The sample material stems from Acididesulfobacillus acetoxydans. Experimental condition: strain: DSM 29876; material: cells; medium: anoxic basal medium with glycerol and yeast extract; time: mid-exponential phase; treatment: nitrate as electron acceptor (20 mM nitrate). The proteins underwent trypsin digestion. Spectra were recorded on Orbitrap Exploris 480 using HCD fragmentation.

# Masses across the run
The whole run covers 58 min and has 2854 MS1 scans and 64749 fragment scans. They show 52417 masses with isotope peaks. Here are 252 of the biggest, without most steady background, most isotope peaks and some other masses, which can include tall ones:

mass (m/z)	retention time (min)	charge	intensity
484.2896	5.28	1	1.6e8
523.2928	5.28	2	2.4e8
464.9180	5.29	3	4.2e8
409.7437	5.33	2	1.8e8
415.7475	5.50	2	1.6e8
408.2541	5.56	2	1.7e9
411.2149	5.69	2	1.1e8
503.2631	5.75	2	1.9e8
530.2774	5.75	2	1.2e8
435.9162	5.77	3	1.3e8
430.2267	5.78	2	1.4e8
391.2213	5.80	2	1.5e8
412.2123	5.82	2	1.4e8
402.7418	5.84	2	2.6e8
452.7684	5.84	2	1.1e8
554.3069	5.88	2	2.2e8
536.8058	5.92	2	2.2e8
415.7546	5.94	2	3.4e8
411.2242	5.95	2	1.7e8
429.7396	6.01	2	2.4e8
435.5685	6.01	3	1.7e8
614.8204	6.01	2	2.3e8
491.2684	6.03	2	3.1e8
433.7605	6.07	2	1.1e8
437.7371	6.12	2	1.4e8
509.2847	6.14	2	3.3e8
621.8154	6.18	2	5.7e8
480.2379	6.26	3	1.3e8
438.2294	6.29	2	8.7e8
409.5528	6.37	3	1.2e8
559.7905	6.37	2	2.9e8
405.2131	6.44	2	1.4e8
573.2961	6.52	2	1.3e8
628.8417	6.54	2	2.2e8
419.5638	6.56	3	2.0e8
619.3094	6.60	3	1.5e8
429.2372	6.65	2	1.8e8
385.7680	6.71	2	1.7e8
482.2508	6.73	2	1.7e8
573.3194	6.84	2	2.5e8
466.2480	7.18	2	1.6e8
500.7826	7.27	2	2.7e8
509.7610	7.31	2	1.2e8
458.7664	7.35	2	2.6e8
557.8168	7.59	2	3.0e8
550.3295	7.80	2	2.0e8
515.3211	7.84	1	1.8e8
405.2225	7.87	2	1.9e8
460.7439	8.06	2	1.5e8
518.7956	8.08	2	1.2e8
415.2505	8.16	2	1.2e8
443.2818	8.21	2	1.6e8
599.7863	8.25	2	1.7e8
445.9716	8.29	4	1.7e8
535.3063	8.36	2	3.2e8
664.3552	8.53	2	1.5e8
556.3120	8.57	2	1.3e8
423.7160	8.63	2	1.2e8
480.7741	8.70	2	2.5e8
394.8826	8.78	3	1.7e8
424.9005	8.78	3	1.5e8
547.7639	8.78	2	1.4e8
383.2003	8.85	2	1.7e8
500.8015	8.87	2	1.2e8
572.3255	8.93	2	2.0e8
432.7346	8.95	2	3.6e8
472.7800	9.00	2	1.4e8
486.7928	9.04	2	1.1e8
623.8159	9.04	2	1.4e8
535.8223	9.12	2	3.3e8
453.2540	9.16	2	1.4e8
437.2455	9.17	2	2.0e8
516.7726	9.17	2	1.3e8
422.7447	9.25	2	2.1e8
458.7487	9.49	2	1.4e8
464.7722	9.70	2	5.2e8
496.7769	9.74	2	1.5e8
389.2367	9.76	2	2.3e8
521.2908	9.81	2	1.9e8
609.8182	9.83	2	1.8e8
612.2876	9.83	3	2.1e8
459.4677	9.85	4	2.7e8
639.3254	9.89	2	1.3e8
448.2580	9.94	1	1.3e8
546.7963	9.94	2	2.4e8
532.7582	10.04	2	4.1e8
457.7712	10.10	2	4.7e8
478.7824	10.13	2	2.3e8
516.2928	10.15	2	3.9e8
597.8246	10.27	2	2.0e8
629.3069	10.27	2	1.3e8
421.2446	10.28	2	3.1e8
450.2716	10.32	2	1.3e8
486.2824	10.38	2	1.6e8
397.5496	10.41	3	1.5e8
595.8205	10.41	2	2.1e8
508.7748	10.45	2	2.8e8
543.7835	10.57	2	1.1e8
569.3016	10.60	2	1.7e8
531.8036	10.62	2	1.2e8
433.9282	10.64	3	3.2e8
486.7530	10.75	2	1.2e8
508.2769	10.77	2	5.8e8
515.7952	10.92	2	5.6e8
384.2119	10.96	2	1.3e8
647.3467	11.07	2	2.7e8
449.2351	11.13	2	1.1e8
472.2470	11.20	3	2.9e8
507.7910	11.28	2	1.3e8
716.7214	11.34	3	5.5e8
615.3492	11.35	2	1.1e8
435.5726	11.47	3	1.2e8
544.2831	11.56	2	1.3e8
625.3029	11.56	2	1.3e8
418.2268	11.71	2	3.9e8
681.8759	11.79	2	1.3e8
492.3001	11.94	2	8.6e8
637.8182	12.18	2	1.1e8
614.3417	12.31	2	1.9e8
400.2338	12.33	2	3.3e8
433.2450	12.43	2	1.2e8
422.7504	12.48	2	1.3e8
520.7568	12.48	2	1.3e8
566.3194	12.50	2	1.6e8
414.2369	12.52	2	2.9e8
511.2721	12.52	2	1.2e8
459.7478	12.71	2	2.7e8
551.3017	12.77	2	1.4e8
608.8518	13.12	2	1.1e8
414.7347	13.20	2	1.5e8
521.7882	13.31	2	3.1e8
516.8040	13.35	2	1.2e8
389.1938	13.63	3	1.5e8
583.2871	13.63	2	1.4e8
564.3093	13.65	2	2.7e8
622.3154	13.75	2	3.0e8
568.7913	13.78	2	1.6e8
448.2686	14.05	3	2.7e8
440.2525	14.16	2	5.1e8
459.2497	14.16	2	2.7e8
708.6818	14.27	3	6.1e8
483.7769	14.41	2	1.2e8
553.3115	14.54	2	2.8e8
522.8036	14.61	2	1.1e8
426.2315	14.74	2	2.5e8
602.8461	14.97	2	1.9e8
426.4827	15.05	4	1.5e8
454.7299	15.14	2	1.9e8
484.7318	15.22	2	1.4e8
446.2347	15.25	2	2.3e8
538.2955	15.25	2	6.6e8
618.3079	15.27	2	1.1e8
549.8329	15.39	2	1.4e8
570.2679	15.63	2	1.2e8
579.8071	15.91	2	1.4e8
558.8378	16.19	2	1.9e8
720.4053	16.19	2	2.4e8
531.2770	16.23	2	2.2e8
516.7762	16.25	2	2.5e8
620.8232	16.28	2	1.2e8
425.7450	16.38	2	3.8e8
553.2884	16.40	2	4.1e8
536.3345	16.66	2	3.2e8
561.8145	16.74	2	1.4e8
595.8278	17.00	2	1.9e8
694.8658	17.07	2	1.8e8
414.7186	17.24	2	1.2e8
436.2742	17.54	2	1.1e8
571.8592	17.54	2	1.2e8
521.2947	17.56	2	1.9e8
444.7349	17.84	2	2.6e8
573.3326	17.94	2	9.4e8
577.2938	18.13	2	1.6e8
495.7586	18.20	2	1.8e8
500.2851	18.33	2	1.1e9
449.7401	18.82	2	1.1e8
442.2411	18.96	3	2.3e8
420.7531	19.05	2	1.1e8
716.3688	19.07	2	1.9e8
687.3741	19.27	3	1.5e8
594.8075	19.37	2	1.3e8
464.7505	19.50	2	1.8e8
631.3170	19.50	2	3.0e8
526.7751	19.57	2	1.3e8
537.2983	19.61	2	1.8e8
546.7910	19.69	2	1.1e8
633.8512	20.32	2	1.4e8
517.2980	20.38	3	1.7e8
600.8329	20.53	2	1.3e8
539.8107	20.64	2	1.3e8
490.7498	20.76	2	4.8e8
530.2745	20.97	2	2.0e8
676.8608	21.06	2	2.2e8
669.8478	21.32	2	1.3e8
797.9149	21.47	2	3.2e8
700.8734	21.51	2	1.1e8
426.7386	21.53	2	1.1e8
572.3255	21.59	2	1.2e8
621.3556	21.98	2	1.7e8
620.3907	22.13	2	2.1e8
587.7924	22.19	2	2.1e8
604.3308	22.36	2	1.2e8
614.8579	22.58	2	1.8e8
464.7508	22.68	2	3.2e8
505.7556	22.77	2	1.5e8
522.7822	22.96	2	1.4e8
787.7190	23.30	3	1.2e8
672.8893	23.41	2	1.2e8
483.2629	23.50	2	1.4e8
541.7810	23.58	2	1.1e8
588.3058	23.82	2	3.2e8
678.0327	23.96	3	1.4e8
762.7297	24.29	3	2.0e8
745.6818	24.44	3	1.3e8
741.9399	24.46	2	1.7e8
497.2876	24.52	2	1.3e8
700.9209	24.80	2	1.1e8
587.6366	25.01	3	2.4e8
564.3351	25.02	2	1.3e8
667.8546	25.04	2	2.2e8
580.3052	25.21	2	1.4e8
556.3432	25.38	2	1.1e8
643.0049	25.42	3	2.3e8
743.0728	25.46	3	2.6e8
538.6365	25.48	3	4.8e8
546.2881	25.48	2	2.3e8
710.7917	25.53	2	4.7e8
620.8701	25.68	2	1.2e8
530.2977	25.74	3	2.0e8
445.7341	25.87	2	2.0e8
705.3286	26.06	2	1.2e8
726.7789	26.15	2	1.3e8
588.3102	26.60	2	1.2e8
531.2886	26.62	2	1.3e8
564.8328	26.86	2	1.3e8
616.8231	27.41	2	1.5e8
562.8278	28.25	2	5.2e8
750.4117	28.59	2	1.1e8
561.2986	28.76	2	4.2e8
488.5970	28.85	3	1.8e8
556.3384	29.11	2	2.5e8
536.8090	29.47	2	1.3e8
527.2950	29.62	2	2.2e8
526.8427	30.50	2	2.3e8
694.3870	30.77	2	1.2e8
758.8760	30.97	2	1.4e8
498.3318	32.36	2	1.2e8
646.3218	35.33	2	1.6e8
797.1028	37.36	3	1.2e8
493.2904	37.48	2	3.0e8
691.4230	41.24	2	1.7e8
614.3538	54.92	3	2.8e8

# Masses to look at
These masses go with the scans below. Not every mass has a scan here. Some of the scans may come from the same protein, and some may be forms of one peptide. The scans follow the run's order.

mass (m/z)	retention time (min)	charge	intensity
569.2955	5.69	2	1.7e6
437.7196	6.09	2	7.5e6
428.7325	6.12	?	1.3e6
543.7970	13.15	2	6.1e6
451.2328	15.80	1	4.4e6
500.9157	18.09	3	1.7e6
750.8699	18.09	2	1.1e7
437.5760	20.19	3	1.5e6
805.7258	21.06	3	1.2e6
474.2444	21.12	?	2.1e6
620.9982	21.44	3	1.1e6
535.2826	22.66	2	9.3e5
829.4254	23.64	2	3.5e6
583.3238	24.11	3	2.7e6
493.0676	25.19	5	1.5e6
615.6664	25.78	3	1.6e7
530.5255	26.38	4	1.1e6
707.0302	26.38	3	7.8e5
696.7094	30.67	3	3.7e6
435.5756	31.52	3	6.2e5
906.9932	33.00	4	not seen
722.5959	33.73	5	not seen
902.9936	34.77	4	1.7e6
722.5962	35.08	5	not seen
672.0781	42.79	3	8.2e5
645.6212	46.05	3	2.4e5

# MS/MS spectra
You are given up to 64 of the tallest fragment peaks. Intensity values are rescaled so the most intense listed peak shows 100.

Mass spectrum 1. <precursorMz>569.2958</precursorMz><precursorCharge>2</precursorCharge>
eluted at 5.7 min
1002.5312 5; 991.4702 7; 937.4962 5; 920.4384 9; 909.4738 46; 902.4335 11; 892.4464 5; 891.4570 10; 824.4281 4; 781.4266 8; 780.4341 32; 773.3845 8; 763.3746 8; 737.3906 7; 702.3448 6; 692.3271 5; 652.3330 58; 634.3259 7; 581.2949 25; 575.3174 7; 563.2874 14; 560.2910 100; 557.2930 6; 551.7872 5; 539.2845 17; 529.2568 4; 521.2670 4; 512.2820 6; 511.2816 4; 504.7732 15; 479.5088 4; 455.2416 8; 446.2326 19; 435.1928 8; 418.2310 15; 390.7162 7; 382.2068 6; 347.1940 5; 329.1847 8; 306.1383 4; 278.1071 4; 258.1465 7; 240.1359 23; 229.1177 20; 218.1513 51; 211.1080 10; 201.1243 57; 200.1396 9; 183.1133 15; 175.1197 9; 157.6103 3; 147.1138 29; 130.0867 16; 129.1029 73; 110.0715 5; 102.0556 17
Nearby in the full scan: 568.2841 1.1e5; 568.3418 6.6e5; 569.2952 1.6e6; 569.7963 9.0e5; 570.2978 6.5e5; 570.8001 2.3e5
ID: EVEKAYAEAK, probability 0.99
Protein: Tryptophan synthase beta chain (trpB, A0A8S0VXM0)
Ions assigned: a1 (102.0556), y1-H2O (129.1029), y1-NH3 (130.0867), y1 (147.1138), y2-H2O (200.1396), a2 (201.1243), b2-H2O (211.1080), y2 (218.1513), b2 (229.1177), internal EK-H2O (240.1359), internal EK (258.1465), y3-H2O (329.1847), y3 (347.1940), y7-NH3++ (382.2068), y7++ (390.7162), y4 (418.2310), y8-H2O++ (446.2326), y8++ (455.2416), y9++ (504.7732), b5-H2O (539.2845), b5 (557.2930), precursor-H2O++ (560.2910), y5-H2O (563.2874), y5 (581.2949), y6-H2O (634.3259), y6 (652.3330), b6-H2O (702.3448), b7-H2O (773.3845), y7 (780.4341), y8-H2O (891.4570), y8-NH3 (892.4464), b8-H2O (902.4335), y8 (909.4738), b8 (920.4384), b9 (991.4702)

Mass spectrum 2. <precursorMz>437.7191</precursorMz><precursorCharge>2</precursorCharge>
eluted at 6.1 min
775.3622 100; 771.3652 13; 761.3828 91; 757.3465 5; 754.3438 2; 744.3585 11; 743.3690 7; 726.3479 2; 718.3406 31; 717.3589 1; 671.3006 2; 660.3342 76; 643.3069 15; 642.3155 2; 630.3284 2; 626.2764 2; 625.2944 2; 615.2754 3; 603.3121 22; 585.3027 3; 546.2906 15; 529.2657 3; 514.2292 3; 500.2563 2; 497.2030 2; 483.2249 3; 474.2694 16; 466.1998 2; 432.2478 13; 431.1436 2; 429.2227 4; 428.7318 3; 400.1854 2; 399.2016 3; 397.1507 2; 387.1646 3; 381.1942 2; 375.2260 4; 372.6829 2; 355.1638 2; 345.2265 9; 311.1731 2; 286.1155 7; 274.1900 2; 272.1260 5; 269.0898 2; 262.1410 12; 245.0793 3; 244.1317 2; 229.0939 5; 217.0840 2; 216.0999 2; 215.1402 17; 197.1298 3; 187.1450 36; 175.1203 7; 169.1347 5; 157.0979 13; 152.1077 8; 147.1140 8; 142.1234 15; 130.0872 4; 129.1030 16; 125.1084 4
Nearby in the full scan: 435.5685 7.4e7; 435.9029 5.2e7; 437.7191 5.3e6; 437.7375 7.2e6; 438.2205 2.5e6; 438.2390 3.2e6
ID: VGDEEAVR, probability 0.99
Protein: Tryptophan synthase beta chain (trpB, A0A8S0VXM0)
Ions assigned: a2 (129.1030), b2 (157.0979), y1 (175.1203), a3 (244.1317), b3 (272.1260), y2 (274.1900), y3 (345.2265), internal GDEE (431.1436), y4 (474.2694), y5-H2O (585.3027), y5 (603.3121), y6 (718.3406), y7-H2O (757.3465), y7 (775.3622)

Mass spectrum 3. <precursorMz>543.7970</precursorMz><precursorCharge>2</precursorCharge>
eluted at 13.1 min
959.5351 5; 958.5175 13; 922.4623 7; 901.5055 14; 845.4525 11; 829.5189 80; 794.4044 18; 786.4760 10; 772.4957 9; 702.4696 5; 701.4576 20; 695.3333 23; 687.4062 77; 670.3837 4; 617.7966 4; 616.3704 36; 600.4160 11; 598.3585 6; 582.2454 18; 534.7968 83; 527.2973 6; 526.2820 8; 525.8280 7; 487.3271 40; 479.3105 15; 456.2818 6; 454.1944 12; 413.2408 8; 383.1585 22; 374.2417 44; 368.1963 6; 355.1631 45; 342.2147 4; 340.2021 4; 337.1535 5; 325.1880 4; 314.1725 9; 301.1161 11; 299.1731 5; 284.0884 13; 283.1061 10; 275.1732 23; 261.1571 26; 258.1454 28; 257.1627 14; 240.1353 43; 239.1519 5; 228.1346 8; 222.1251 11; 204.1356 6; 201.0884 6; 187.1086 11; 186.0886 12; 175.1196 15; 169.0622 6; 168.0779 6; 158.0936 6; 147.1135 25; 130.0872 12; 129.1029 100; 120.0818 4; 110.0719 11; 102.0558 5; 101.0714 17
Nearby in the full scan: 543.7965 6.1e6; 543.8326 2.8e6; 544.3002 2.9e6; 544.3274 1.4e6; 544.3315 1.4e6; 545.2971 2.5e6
ID: QGDVAEIVQK, probability 0.99
Protein: NADH:ubiquinone reductase (H+-translocating) (DEACI_0615, A0A8S0WF70)
Ions assigned: a1 (101.0714), E immonium (102.0558), y1-H2O (129.1029), y1-NH3 (130.0872), y1 (147.1135), a2 (158.0936), b2-H2O (168.0779), b2-NH3 (169.0622), b2 (186.0886), internal AE (201.0884), internal VQ (228.1346), y2-H2O (257.1627), y2-NH3 (258.1454), y2 (275.1732), b3-H2O (283.1061), b3-NH3 (284.0884), b3 (301.1161), internal AEI (314.1725), y3 (374.2417), b4-NH3 (383.1585), internal VAEI (413.2408), b5-NH3 (454.1944), y4 (487.3271), precursor-H2O++ (534.7968), y5-H2O (598.3585), y5 (616.3704), y6-NH3 (670.3837), y6 (687.4062), b7-H2O (695.3333), y7 (786.4760), b8-H2O (794.4044), y8 (901.5055), b9-H2O (922.4623), y9 (958.5175)
Probably co-isolated: EKGATILLGGK [z=2] - y2 (204.1356), y3 (261.1571), y6 (600.4160), y7 (701.4576), y8 (772.4957), y9 (829.5189)

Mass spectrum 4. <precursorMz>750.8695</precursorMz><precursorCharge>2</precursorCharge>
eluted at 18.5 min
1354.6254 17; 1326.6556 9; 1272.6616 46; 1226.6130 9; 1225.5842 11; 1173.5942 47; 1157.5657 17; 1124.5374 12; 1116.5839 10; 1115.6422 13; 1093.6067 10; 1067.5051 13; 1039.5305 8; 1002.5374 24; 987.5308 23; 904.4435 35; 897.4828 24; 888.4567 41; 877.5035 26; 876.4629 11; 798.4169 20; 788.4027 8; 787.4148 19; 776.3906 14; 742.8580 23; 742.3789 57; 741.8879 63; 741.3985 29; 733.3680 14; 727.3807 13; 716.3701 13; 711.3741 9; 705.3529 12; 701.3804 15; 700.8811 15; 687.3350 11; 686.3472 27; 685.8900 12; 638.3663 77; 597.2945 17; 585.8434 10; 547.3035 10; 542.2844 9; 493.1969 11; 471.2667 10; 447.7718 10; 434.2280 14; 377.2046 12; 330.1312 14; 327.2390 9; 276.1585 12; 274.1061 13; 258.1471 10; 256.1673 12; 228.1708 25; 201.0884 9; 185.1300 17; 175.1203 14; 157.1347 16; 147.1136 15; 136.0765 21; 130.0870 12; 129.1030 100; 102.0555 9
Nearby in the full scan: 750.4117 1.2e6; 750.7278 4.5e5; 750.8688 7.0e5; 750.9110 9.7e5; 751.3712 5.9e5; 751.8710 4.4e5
ID: RGAAWYAQYGTEK, probability 0.99
Protein: NADH:ubiquinone reductase (H+-translocating) (DEACI_0615, A0A8S0WF70)
Ions assigned: E immonium (102.0555), y1-H2O (129.1030), y1-NH3 (130.0870), Y immonium (136.0765), y1 (147.1136), y2-H2O (258.1471), y2 (276.1585), y3 (377.2046), y4 (434.2280), b5 (542.2844), y5 (597.2945), b6-H2O (687.3350), b6 (705.3529), b7 (776.3906), b8 (904.4435), b9 (1067.5051), b10 (1124.5374), b11 (1225.5842), b12 (1354.6254)
Probably co-isolated: VKVGEVTAALNGEGR [z=2] - y1 (175.1203), b2 (228.1708), b3 (327.2390), y7 (716.3701), y8 (787.4148), y9 (888.4567), y10 (987.5308), y12 (1173.5942), y13 (1272.6616)

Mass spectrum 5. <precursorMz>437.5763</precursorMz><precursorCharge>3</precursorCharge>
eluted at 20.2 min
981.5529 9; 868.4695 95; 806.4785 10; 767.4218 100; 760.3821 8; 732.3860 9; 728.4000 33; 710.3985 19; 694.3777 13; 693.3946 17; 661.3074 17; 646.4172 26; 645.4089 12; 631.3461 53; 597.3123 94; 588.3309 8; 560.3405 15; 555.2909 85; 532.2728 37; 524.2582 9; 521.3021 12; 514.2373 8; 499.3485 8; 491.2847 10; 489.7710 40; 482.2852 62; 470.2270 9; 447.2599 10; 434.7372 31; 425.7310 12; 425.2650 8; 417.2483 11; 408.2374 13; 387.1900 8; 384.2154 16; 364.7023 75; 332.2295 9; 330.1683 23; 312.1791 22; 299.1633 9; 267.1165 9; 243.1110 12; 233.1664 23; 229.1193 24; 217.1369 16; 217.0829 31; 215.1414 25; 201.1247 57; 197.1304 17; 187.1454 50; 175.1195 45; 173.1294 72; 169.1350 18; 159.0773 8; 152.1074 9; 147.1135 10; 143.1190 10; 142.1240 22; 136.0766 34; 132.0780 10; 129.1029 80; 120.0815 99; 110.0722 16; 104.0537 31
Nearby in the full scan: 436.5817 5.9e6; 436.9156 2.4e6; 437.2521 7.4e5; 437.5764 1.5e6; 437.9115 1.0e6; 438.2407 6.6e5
ID: ITDLTGIDGIHR, probability 0.99
Protein: Acetolactate synthase small subunit (DEACI_2361, A0A8S0WP53)
Ions assigned: H immonium (110.0722), y1 (175.1195), a2 (187.1454), b2-H2O (197.1304), b2 (215.1414), y5++ (299.1633), y2 (312.1791), b3 (330.1683), y7++ (384.2154), internal DLTG (387.1900), y3-NH3 (408.2374), y3 (425.2650), y8-H2O++ (425.7310), y8++ (434.7372), y4 (482.2852), y9++ (491.2847), y5 (597.3123), y6 (710.3985), y7 (767.4218), y8 (868.4695), y9 (981.5529)
Probably co-isolated: FPVDELR [z=2] - y3 (417.2483), y4 (532.2728), y5 (631.3461), y6 (728.4000)

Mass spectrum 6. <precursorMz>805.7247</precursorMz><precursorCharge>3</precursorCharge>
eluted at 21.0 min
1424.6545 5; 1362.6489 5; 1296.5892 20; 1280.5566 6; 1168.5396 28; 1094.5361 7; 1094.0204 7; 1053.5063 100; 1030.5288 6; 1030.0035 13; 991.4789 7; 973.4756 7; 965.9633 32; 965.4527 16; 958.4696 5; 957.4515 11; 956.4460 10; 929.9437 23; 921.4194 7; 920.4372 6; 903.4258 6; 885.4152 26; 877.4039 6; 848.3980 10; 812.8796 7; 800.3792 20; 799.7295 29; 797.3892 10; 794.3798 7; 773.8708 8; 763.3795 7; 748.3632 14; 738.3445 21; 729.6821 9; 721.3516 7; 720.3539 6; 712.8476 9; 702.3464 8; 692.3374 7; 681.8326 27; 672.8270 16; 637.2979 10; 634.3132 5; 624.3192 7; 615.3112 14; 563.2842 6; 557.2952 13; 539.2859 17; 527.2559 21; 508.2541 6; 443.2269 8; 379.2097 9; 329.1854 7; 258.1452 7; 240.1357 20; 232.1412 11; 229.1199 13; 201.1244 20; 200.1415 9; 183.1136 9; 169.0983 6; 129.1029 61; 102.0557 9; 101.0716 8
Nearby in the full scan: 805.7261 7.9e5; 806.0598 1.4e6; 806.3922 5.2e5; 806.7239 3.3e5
Compared with scan 1, this peptide measures about 1277.58 Da heavier. Recurring here: that scan's b2, b5, b8 and b9. Shifted by that mass, divided by the ion's charge: scan 1's y8++ to 1094.0204 (y19++ here).
ID: EVEKAYAEAKQDPAFTEEFGR, probability 0.99
Protein: Tryptophan synthase beta chain (trpB, A0A8S0VXM0)
Ions assigned: Q immonium (101.0716), a1 (102.0557), internal PA (169.0983), internal KA (200.1415), a2 (201.1244), b2 (229.1199), y2 (232.1412), internal EK-H2O (240.1357), internal EK (258.1452), internal EKA (329.1854), y3 (379.2097), internal AKQD (443.2269), y4 (508.2541), y9++ (527.2559), b5-H2O (539.2859), b5 (557.2952), b11-H2O++ (615.3112), b11++ (624.3192), y5 (637.2979), b12-H2O++ (672.8270), b12++ (681.8326), b6-H2O (702.3464), y12++ (712.8476), b6 (720.3539), b13-H2O++ (721.3516), y19+++ (729.6821), y6 (738.3445), y13++ (748.3632), precursor-H2O+++ (799.7295), y14++ (812.8796), y15++ (848.3980), y7 (885.4152), b8-NH3 (903.4258), b8 (920.4372), y16-NH3++ (921.4194), y16++ (929.9437), y8 (956.4460), y8 isotope (957.4515), y17++ (965.4527), b9-H2O (973.4756), b9 (991.4789), y9 (1053.5063), y19++ (1094.0204), y10 (1168.5396), y11 (1296.5892), b12 (1362.6489)

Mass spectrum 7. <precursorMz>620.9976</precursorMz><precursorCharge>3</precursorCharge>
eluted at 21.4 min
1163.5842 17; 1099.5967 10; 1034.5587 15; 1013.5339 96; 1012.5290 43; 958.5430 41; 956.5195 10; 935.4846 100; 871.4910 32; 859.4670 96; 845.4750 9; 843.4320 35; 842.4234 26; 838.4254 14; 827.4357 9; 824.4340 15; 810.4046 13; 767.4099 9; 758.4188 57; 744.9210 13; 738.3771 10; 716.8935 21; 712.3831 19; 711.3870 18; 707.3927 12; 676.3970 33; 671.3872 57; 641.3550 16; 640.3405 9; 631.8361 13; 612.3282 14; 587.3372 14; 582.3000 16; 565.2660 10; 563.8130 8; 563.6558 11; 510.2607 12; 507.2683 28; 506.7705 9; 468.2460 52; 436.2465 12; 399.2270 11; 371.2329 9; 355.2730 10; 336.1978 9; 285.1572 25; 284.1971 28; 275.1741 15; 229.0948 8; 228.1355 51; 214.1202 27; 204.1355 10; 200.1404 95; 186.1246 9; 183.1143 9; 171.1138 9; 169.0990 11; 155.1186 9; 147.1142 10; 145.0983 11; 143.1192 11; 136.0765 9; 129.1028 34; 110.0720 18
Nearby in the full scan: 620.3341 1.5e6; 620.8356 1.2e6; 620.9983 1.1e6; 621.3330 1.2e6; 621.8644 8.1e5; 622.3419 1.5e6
ID: VNNTGLVEVPMGM(ox)SLRK, probability 0.95
Protein: NADH:ubiquinone reductase (H+-translocating) (DEACI_0615, A0A8S0WF70)
Ions assigned: y1-H2O (129.1028), y1 (147.1142), a2 (186.1246), y3-NH3++ (200.1404), b2 (214.1202), internal TGLV (371.2329), internal GLVE (399.2270), y8-CH4SO++ (436.2465), y8++ (468.2460), y10++ (582.3000), y11++ (631.8361), y6 (707.3927), y13++ (716.8935), y14-H2O++ (758.4188), y14++ (767.4099), b8-NH3 (810.4046), y15++ (824.4340), b8 (827.4357), y7 (838.4254), y8-CH4SO (871.4910), y8 (935.4846), y9 (1034.5587), y10-CH4SO (1099.5967), y10 (1163.5842)
Probably co-isolated: NIGIMAHIDAGK [z=2] - y2 (204.1355), b2 (228.1355), y3 (275.1741), b3 (285.1572), y6 (640.3405), y7 (711.3870), y8 (842.4234), y10 (1012.5290)

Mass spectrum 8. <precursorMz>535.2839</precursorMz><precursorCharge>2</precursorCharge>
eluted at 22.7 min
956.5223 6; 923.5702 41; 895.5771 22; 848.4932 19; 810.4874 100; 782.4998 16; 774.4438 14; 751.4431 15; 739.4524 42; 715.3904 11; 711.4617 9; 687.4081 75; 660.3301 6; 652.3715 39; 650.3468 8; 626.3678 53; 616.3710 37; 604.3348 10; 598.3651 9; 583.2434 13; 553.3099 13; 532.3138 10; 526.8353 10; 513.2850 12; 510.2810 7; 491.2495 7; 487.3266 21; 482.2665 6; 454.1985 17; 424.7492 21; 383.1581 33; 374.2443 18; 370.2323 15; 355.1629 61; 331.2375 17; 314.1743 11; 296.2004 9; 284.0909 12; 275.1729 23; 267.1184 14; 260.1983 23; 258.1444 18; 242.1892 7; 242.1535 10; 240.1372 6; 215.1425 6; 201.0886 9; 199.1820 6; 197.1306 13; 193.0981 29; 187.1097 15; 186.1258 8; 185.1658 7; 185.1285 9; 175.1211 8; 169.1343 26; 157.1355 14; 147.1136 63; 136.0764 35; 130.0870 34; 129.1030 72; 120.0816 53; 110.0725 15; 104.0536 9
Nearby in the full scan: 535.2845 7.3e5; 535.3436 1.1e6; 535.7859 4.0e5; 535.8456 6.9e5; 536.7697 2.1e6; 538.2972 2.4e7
Against scan 3, this peptide measures about 17.03 Da lighter. Shared peaks include that scan's y1, y2, y3, y4, y5 and y6. Shifted by that mass: scan 3's b3 to 284.0909.
ID: (pyro)-QGDVAEIVQK, probability 0.99
Protein: NADH:ubiquinone reductase (H+-translocating) (DEACI_0615, A0A8S0WF70)
Ions assigned: y1-H2O (129.1030), y1-NH3 (130.0870), y1 (147.1136), y2-NH3 (258.1444), y2 (275.1729), b3 (284.0909), internal AEI (314.1743), a4 (355.1629), y3 (374.2443), b4 (383.1581), b5 (454.1985), y4 (487.3266), b6 (583.2434), y5-H2O (598.3651), y5 (616.3710), y6 (687.4081)

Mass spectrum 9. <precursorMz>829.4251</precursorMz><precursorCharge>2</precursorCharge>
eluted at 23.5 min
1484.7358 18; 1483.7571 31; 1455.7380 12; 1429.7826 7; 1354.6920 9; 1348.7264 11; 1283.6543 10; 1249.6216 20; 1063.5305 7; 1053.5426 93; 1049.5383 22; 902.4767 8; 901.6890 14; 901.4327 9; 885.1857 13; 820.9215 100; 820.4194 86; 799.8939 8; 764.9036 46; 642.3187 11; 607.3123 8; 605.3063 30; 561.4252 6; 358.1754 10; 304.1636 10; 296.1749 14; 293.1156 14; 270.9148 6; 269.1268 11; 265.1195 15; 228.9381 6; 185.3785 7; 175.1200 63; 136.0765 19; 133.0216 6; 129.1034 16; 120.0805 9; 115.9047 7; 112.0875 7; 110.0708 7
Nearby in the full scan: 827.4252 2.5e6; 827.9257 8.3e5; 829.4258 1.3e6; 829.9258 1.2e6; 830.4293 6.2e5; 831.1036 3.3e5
ID: EYVGRPSLFYAAER, probability 0.99
Protein: Tryptophan synthase beta chain (trpB, A0A8S0VXM0)
Ions assigned: R-NH3 immonium (112.0875), F immonium (120.0805), Y immonium (136.0765), y1 (175.1200), a2 (265.1195), b2 (293.1156), y2 (304.1636), y3-NH3 (358.1754), b5 (605.3063), y13++ (764.9036), precursor-H2O++ (820.4194), precursor-NH3++ (820.9215), b8 (902.4767), b9 (1049.5383), y9 (1053.5426), b11 (1283.6543), y12-NH3 (1348.7264), b12 (1354.6920)

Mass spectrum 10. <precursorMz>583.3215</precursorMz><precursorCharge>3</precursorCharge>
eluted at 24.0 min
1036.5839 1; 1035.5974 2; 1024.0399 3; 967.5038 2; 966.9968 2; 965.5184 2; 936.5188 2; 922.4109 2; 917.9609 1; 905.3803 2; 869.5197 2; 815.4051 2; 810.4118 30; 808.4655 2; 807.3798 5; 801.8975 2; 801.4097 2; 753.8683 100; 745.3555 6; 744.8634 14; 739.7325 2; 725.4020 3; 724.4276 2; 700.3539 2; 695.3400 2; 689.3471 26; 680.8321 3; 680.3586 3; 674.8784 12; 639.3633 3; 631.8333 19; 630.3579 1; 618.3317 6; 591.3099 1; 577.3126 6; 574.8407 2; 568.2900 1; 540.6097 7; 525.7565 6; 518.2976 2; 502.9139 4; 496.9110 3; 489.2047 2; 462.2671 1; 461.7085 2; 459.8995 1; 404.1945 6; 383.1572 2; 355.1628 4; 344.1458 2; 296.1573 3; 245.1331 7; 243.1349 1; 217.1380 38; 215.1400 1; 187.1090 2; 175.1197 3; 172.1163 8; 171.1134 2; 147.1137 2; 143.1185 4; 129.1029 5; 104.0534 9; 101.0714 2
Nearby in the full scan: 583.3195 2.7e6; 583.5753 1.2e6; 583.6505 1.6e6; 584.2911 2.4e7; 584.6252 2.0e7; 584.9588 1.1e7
Relative to scan 3, the neutral mass is about 661.36 Da heavier. Shared peaks include that scan's y1. Shifted by that mass: that scan's y2 to 936.5188 (y7 here), y3 to 1035.5974 (y8 here).
ID: QGDVAEIVQKEFKEK, probability 0.90
Protein: NADH:ubiquinone reductase (H+-translocating) (DEACI_0615, A0A8S0WF70)
Ions assigned: a1 (101.0714), y1-H2O (129.1029), y1 (147.1137), b4-NH3 (383.1572), y8++ (518.2976), y9++ (574.8407), precursor-H2O+++ (577.3126), y10-H2O++ (630.3579), y10++ (639.3633), y11++ (674.8784), y5 (680.3586), b7-H2O (695.3400), y12++ (724.4276), b14++ (801.4097), y6 (808.4655), y7 (936.5188), y8 (1035.5974)
Probably co-isolated: MIEDVLKDSEERMR [z=3] - y1 (175.1197), b2 (245.1331), b4 (489.2047), y4 (591.3099), y6 (807.3798), y7 (922.4109)

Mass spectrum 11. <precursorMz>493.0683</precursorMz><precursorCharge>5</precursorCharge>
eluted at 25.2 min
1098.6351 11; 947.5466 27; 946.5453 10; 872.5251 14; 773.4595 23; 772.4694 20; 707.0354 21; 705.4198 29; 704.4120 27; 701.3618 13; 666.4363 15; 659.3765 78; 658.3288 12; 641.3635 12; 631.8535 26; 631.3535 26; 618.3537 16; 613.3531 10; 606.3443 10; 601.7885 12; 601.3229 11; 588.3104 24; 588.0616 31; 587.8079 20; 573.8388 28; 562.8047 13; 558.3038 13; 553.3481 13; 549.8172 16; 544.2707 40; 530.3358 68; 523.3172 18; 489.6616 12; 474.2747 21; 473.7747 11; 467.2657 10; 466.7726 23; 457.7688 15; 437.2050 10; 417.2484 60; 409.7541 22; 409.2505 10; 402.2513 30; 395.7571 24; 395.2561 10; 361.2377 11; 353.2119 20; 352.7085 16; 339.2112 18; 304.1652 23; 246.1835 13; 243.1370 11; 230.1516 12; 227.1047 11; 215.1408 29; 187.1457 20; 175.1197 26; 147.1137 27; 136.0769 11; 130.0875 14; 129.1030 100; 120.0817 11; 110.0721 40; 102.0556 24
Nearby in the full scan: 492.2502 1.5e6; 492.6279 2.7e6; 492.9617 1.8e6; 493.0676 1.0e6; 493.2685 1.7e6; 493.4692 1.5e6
ID: ITKGEGKEEDLDTLEHLAHVVK, probability 0.99
Protein: NADH:ubiquinone reductase (H+-translocating) (DEACI_0615, A0A8S0WF70)
Ions assigned: E immonium (102.0556), H immonium (110.0721), y1-H2O (129.1030), y1-NH3 (130.0875), y1 (147.1137), a2 (187.1457), b2 (215.1408), y2 (246.1835), y7++ (402.2513), y8-H2O++ (457.7688), y8++ (466.7726), precursor-NH3^5 (489.6616), y9++ (523.3172), b10++ (544.2707), y5 (553.3481), y10++ (573.8388), y11++ (631.3535), y11++ isotope (631.8535), b12++ (658.3288), y6 (666.4363), y19+++ (707.0354)
Probably co-isolated: IKHPEVLEILER [z=3] - y1 (175.1197), y2 (304.1652), y3 (417.2484), y4 (530.3358), y5 (659.3765), b6 (704.4120), b8 (946.5453)

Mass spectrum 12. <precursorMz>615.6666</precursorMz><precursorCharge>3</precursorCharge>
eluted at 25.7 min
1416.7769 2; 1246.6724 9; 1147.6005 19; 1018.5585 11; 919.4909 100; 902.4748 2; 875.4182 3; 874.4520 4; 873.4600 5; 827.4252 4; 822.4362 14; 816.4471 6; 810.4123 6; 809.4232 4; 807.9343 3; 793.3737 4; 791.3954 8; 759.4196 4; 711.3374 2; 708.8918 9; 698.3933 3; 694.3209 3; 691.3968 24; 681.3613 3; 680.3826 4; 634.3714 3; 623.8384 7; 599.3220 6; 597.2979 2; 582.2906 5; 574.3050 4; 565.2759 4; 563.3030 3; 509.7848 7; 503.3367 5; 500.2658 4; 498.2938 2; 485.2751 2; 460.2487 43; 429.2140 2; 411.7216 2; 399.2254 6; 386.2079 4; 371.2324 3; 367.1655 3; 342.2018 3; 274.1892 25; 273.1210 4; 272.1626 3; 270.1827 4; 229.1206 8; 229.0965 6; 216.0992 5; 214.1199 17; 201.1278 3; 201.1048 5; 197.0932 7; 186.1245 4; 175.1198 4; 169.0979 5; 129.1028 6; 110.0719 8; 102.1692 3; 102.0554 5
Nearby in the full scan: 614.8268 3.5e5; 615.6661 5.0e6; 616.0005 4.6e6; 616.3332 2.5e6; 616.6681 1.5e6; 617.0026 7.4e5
Relative to scan 7, the neutral mass is about 15.99 Da lighter. Shared peaks include that scan's b2 and b8. Shifted by that mass, divided by the ion's charge: scan 7's y6 to 691.3968, y7 to 822.4362, y8 to 919.4909, y8++ to 460.2487, y9 to 1018.5585.
ID: VNNTGLVEVPMGMSLRK, probability 0.99
Protein: NADH:ubiquinone reductase (H+-translocating) (DEACI_0615, A0A8S0WF70)
Ions assigned: E immonium (102.0554), y1-H2O (129.1028), a2 (186.1245), b2-NH3 (197.0932), b2 (214.1199), internal NT (216.0992), internal NN (229.0965), internal VE (229.1206), internal GLV (270.1827), internal TGL (272.1626), internal NTG (273.1210), internal LVE (342.2018), internal TGLV (371.2324), internal NTGL (386.2079), internal GLVE (399.2254), y7++ (411.7216), b4 (429.2140), y8++ (460.2487), y4 (503.3367), y9++ (509.7848), y10++ (574.3050), b6-NH3 (582.2906), b6 (599.3220), y11++ (623.8384), y5 (634.3714), y12++ (680.3826), b7-NH3 (681.3613), y6 (691.3968), b7 (698.3933), y13++ (708.8918), y14++ (759.4196), b8-H2O (809.4232), b8-NH3 (810.4123), y15++ (816.4471), y7 (822.4362), b8 (827.4252), y16++ (873.4600), y8 (919.4909), y9 (1018.5585), y10 (1147.6005), y11 (1246.6724), y13 (1416.7769)

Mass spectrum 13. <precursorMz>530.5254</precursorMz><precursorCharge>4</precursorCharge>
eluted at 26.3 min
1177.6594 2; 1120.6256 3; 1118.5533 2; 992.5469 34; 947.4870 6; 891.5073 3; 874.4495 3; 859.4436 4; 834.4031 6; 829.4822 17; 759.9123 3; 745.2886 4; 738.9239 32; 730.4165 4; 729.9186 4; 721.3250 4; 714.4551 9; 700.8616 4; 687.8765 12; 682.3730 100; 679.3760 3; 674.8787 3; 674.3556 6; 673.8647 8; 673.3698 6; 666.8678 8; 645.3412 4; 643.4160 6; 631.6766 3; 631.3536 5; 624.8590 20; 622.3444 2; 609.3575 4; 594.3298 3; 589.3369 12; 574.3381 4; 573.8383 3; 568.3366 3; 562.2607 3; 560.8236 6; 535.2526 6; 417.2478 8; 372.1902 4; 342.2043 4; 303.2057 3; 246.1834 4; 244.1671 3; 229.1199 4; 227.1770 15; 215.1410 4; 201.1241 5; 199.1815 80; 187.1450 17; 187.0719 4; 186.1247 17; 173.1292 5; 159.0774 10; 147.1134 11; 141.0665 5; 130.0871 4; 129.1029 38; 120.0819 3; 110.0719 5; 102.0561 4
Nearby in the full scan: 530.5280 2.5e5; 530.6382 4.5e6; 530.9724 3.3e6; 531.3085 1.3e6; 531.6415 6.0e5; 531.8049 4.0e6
Against scan 11, this peptide measures about 342.23 Da lighter. Recurring here: scan 11's y1, y2, y10++ and y11++.
ID: GEGKEEDLDTLEHLAHVVK, probability 0.90
Protein: NADH:ubiquinone reductase (H+-translocating) (DEACI_0615, A0A8S0WF70)
Ions assigned: E immonium (102.0561), H immonium (110.0719), y1-H2O (129.1029), y1-NH3 (130.0871), y1 (147.1134), a2 (159.0774), y3++ (173.1292), b2 (187.0719), y2 (246.1834), b4 (372.1902), y10++ (573.8383), y10++ isotope (574.3381), y11-H2O++ (622.3444), y11++ (631.3536), y12-NH3++ (679.3760), y15++ (874.4495)
Probably co-isolated: LIDAGKYDAIINGVK [z=3] - b2 (227.1770), y3 (303.2057), b3 (342.2043), y4 (417.2478), y6 (643.4160), y7 (714.4551), y8 (829.4822), b9 (947.4870), y9 (992.5469), y11 (1177.6594)

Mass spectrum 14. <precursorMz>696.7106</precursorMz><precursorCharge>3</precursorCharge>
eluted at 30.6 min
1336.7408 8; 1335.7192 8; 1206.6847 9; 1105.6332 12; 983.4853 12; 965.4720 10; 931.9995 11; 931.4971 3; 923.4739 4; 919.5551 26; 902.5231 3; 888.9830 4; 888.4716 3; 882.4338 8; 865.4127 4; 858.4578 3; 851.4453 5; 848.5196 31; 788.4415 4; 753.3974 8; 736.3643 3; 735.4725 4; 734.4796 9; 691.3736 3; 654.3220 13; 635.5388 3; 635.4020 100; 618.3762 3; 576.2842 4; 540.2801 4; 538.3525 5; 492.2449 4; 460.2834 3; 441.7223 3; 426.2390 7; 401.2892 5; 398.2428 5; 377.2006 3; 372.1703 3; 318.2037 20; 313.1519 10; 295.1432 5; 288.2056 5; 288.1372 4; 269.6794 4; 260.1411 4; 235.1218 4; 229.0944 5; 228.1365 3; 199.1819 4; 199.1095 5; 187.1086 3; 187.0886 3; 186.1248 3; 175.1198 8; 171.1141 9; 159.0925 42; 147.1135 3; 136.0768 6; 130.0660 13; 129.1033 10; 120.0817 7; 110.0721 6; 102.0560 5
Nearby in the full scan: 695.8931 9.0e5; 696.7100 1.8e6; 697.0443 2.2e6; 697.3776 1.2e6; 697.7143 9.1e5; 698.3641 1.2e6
ID: PTNINNVETWANVPHILR, probability 0.99
Protein: NADH:ubiquinone reductase (H+-translocating) (DEACI_0615, A0A8S0WF70)
Ions assigned: E immonium (102.0560), H immonium (110.0721), W immonium (159.0925), a2 (171.1141), y1 (175.1198), b2 (199.1095), internal NI (228.1365), internal NN (229.0944), internal PH (235.1218), internal TW-CO (260.1411), y4++ (269.6794), internal TW (288.1372), y2 (288.2056), b3-H2O (295.1432), b3 (313.1519), y5++ (318.2037), internal WAN (372.1703), a4 (398.2428), y3 (401.2892), b4 (426.2390), y8++ (460.2834), y4 (538.3525), b5 (540.2801), y5-NH3 (618.3762), y5 (635.4020), b6 (654.3220), y6 (734.4796), b7-NH3 (736.3643), b7 (753.3974), y7 (848.5196), b8-NH3 (865.4127), b8 (882.4338), y15++ (888.4716), y8-NH3 (902.5231), y8 (919.5551), b9-H2O (965.4720), b9 (983.4853), y9 (1105.6332), y10 (1206.6847), y11 (1335.7192)

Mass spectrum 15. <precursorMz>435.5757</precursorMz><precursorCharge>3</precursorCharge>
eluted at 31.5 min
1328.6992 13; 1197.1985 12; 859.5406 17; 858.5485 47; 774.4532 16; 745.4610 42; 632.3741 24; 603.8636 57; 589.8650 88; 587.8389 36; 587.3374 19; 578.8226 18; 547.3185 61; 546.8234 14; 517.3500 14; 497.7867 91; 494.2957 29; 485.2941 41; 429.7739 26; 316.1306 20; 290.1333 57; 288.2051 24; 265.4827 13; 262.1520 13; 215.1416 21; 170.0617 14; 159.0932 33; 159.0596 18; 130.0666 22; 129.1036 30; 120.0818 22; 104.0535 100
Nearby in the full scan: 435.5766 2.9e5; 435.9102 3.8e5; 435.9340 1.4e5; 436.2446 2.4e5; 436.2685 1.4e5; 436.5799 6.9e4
ID: MWEILDRITK, probability 0.99
Protein: NADH:ubiquinone reductase (H+-translocating) (DEACI_0615, A0A8S0WF70)
Ions assigned: M immonium (104.0535), y1-H2O (129.1036), W immonium (159.0932), internal IT (215.1416), a2 (290.1333), internal WE (316.1306), y7++ (429.7739), y8-H2O++ (485.2941), y8++ (494.2957), y4 (517.3500), y9-NH3++ (578.8226), y9++ (587.3374), y5 (632.3741), y6 (745.4610), y7 (858.5485)

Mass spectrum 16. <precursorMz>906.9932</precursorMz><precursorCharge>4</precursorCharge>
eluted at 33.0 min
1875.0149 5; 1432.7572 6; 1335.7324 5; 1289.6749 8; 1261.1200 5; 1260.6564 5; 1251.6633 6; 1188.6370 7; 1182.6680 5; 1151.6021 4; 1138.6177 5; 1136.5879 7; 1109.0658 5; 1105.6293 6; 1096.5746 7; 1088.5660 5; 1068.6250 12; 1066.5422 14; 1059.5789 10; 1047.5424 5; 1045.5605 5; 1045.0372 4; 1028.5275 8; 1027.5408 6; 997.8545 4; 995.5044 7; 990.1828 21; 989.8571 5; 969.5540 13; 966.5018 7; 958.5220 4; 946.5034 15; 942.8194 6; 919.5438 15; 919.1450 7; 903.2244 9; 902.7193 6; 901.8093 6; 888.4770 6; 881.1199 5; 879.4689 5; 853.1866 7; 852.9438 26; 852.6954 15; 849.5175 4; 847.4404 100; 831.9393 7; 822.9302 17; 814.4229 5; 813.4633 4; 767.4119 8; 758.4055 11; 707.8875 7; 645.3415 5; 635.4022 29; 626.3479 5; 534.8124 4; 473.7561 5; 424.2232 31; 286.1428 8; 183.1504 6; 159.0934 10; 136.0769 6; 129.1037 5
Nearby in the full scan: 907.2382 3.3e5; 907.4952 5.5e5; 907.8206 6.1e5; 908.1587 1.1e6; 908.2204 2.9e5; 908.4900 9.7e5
ID: VRPPFPAQSGLW(ox)GKPTNINNVETWANVPHILR, probability 0.30; something else, probability 0.70
Protein: NADH:ubiquinone reductase (H+-translocating) (DEACI_0615, A0A8S0WF70), if the peptide is right
Ions assigned: W immonium (159.0934), y5 (635.4022), y20+++ (758.4055), y14-H2O++ (822.9302), y14++ (831.9393), y15-H2O++ (879.4689), y15++ (888.4770), precursor-NH3++++ (902.7193), y8 (919.5438), y9 (1105.6293), b21-H2O++ (1136.5879), b23-H2O++ (1251.6633), b23++ (1260.6564), y11 (1335.7324)

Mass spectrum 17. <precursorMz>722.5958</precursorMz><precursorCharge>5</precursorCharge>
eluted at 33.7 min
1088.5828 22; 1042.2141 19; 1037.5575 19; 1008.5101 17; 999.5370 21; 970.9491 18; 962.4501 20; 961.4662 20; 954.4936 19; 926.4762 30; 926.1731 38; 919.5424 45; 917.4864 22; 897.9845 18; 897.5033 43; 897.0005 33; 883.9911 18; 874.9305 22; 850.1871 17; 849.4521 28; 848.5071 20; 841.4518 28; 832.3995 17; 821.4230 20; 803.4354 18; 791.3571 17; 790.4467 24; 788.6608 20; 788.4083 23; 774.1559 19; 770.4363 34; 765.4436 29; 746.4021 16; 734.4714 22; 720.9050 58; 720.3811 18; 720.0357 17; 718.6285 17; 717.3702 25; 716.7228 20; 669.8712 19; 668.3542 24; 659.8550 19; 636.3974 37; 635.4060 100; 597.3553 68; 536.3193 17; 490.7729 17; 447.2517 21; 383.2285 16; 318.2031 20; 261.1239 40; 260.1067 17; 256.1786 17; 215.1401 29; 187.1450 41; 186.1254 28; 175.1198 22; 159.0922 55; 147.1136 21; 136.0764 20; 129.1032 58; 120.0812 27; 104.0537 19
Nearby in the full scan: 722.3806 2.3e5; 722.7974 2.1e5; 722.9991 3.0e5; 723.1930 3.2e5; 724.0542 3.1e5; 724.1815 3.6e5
Against scan 14, the neutral mass is about 1520.83 Da heavier. Recurring here: that scan's y1, y5, y5++, y6, y7 and y8.
ID: VRPPFPAQSGLWGKPTNINNVETWANVPHILR, probability 0.90
Protein: NADH:ubiquinone reductase (H+-translocating) (DEACI_0615, A0A8S0WF70)
Ions assigned: F immonium (120.0812), W immonium (159.0922), y1 (175.1198), b2 (256.1786), y5++ (318.2031), b7++ (383.2285), b8++ (447.2517), b9++ (490.7729), b5 (597.3553), y5 (635.4060), b12-H2O++ (659.8550), y11++ (668.3542), y6 (734.4714), b7 (765.4436), y7 (848.5071), b17++ (917.4864), y8 (919.5424), b10 (1037.5575), y9-NH3 (1088.5828)

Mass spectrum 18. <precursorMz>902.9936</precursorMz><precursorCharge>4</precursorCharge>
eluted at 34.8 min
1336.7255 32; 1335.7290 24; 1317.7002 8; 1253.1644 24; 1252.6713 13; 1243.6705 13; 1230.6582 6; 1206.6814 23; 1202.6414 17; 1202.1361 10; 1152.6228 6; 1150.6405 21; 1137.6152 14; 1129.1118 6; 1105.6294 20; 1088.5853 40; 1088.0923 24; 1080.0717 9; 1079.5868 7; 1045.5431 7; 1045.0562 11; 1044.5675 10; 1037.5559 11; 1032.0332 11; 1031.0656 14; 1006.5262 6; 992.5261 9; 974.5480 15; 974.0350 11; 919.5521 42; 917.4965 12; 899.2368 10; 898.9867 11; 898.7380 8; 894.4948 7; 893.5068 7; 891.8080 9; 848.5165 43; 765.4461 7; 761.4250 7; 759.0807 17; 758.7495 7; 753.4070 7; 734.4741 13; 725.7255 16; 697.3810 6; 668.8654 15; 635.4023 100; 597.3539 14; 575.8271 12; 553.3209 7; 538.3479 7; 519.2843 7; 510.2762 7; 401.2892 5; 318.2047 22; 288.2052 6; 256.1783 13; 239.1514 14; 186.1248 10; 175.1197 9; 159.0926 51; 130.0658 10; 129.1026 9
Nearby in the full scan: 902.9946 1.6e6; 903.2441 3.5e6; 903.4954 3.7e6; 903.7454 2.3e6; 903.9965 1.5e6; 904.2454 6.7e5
The same neutral mass as scan 17, in a different charge state. Recurring here: scan 17's b10, b17++, y1, y5, y5++, y6, y7 and y8.
ID: VRPPFPAQSGLWGKPTNINNVETWANVPHILR, probability 0.99
Protein: NADH:ubiquinone reductase (H+-translocating) (DEACI_0615, A0A8S0WF70)
Ions assigned: W immonium (159.0926), y1 (175.1197), internal GK (186.1248), b2-NH3 (239.1514), b2 (256.1783), y2 (288.2052), y5++ (318.2047), y3 (401.2892), b10-H2O++ (510.2762), b10++ (519.2843), y4 (538.3479), y9++ (553.3209), b11++ (575.8271), b5 (597.3539), y5 (635.4023), b12++ (668.8654), b13++ (697.3810), b20+++ (725.7255), y6 (734.4741), b21+++ (758.7495), b21+++ isotope (759.0807), b14++ (761.4250), b7 (765.4461), y7 (848.5165), b8 (893.5068), precursor-NH3++++ (898.7380), precursor-NH3++++ isotope (898.9867), precursor-NH3++++ 2nd isotope (899.2368), b17++ (917.4965), y8 (919.5521), b18++ (974.0350), b19++ (1031.0656), b10 (1037.5559), y18++ (1044.5675), b20++ (1088.0923), b20++ isotope (1088.5853), y9 (1105.6294), b21-NH3++ (1129.1118), b21++ (1137.6152), b11 (1150.6405), b22++ (1202.1361), b22++ isotope (1202.6414), y10 (1206.6814), b23-H2O++ (1243.6705), b23++ (1252.6713), b23++ isotope (1253.1644), y11-H2O (1317.7002), y11 (1335.7290), b12 (1336.7255)

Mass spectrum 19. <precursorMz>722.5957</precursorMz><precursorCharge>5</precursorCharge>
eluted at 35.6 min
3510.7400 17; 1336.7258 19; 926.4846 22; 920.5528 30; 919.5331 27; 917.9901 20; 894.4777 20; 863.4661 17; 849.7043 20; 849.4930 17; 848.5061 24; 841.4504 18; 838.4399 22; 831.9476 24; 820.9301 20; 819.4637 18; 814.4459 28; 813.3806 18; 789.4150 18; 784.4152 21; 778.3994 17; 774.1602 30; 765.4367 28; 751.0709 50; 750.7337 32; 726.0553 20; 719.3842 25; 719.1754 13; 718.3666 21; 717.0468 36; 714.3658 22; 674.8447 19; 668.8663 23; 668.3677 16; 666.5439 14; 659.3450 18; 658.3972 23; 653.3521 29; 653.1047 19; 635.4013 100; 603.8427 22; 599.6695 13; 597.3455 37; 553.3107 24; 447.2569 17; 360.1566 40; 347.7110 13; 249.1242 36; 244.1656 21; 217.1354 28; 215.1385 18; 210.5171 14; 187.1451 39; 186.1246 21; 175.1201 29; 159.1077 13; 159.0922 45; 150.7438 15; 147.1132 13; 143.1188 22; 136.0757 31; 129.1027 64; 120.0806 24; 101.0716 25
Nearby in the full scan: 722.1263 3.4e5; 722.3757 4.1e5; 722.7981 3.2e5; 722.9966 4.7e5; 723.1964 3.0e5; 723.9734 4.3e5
Same precursor as scan 17, but 2 min later. The peaks in common include scan 17's b5, b7, b8++, y1, y5, y7, y8 and y11++.
ID: VRPPFPAQSGLWGKPTNINNVETWANVPHILR, probability 0.90
Protein: NADH:ubiquinone reductase (H+-translocating) (DEACI_0615, A0A8S0WF70)
Ions assigned: Q immonium (101.0716), b2-NH3++ (120.0806), W immonium (159.0922), y1 (175.1201), b4-NH3++ (217.1354), b6++ (347.7110), b8++ (447.2569), y9++ (553.3107), b5 (597.3455), y10++ (603.8427), y5 (635.4013), y11-H2O++ (659.3450), y11++ (668.3677), b12++ (668.8663), precursor-NH3^5 (719.1754), b7 (765.4367), y14++ (831.9476), y7 (848.5061), y8 (919.5331), b12 (1336.7258)

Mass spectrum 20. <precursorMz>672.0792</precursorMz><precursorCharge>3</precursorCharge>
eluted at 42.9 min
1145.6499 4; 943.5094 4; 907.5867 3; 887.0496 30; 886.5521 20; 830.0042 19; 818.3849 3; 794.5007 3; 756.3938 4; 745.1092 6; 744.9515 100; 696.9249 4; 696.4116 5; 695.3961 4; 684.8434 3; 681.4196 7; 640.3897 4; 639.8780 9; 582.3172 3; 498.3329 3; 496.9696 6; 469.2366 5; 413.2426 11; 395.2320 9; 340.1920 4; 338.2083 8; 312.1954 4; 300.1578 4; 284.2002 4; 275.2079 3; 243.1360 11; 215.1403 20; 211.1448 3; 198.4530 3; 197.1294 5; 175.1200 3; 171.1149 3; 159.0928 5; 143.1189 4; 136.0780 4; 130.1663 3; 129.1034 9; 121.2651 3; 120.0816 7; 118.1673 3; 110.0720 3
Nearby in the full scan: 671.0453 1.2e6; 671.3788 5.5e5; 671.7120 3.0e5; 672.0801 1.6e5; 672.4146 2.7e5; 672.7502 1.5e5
ID: EILGIPLEEIIIPVRPGR, probability 0.99
Protein: HPr kinase/phosphorylase (hprK, A0A8S0Y2Z1)
Ions assigned: internal LG-CO (143.1189), internal LG (171.1149), y1 (175.1200), internal PV (197.1294), internal IP (211.1448), a2 (215.1403), b2 (243.1360), internal ILG (284.2002), b3-H2O (338.2083), b4-H2O (395.2320), b4 (413.2426), internal PLEEI (582.3172), y11++ (639.8780), y6 (681.4196), internal PLEEII (695.3961), y13++ (744.9515), y7 (794.5007), y15++ (830.0042), y16++ (886.5521), y16++ isotope (887.0496), y8 (907.5867)

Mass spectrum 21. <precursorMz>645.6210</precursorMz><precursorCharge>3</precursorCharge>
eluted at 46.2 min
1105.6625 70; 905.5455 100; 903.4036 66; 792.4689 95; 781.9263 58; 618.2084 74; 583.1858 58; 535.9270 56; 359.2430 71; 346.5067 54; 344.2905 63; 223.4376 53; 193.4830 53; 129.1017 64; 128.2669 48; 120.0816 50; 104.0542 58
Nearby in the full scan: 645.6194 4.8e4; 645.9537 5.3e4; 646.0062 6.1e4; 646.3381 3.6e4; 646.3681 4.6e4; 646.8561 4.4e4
ID: not identified

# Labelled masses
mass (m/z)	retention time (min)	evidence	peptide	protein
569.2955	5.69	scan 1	EVEKAYAEAK	trpB
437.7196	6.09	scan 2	VGDEEAVR	trpB
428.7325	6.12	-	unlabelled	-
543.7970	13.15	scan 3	QGDVAEIVQK	NADH:ubiquinone reductase (H+-translocating) (A0A8S0WF70)
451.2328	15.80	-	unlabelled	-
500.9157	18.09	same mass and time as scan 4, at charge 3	RGAAWYAQYGTEK	NADH:ubiquinone reductase (H+-translocating) (A0A8S0WF70)
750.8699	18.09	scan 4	RGAAWYAQYGTEK	NADH:ubiquinone reductase (H+-translocating) (A0A8S0WF70)
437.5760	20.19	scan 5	ITDLTGIDGIHR	Acetolactate synthase small subunit (A0A8S0WP53)
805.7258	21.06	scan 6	EVEKAYAEAKQDPAFTEEFGR	trpB
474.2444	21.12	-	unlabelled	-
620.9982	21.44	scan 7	VNNTGLVEVPMGM(ox)SLRK	NADH:ubiquinone reductase (H+-translocating) (A0A8S0WF70)
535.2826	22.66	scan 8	(pyro)-QGDVAEIVQK	NADH:ubiquinone reductase (H+-translocating) (A0A8S0WF70)
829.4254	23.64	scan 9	EYVGRPSLFYAAER	trpB
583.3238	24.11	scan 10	QGDVAEIVQKEFKEK	NADH:ubiquinone reductase (H+-translocating) (A0A8S0WF70)
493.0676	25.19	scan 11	ITKGEGKEEDLDTLEHLAHVVK	NADH:ubiquinone reductase (H+-translocating) (A0A8S0WF70)
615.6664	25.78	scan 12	VNNTGLVEVPMGMSLRK	NADH:ubiquinone reductase (H+-translocating) (A0A8S0WF70)
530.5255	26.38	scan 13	GEGKEEDLDTLEHLAHVVK	NADH:ubiquinone reductase (H+-translocating) (A0A8S0WF70)
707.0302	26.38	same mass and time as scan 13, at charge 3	GEGKEEDLDTLEHLAHVVK	NADH:ubiquinone reductase (H+-translocating) (A0A8S0WF70)
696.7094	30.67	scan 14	PTNINNVETWANVPHILR	NADH:ubiquinone reductase (H+-translocating) (A0A8S0WF70)
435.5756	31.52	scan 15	MWEILDRITK	NADH:ubiquinone reductase (H+-translocating) (A0A8S0WF70)
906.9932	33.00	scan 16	VRPPFPAQSGLW(ox)GKPTNINNVETWANVPHILR (only a guess)	NADH:ubiquinone reductase (H+-translocating) (A0A8S0WF70), if the peptide is right
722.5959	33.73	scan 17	VRPPFPAQSGLWGKPTNINNVETWANVPHILR	NADH:ubiquinone reductase (H+-translocating) (A0A8S0WF70)
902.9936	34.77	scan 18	VRPPFPAQSGLWGKPTNINNVETWANVPHILR	NADH:ubiquinone reductase (H+-translocating) (A0A8S0WF70)
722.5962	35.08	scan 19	VRPPFPAQSGLWGKPTNINNVETWANVPHILR	NADH:ubiquinone reductase (H+-translocating) (A0A8S0WF70)
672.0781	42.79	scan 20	EILGIPLEEIIIPVRPGR	hprK
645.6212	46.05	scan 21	unlabelled	-

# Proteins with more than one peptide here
- Scans 1, 2, 6 and 9: 4 peptides of Tryptophan synthase beta chain (trpB, A0A8S0VXM0). These scans cover residues 70-90, 94-107 and 371-378 of its 441 residues.
- Scans 3, 4, 7, 8, 10, 11, 12, 13, 14, 15, 17, 18 and 19: 9 peptides of NADH:ubiquinone reductase (H+-translocating) (DEACI_0615, A0A8S0WF70). These scans cover residues 129-143, 360-404, 417-433 and 525-553 of its 654 residues. Scan 16 may belong here too.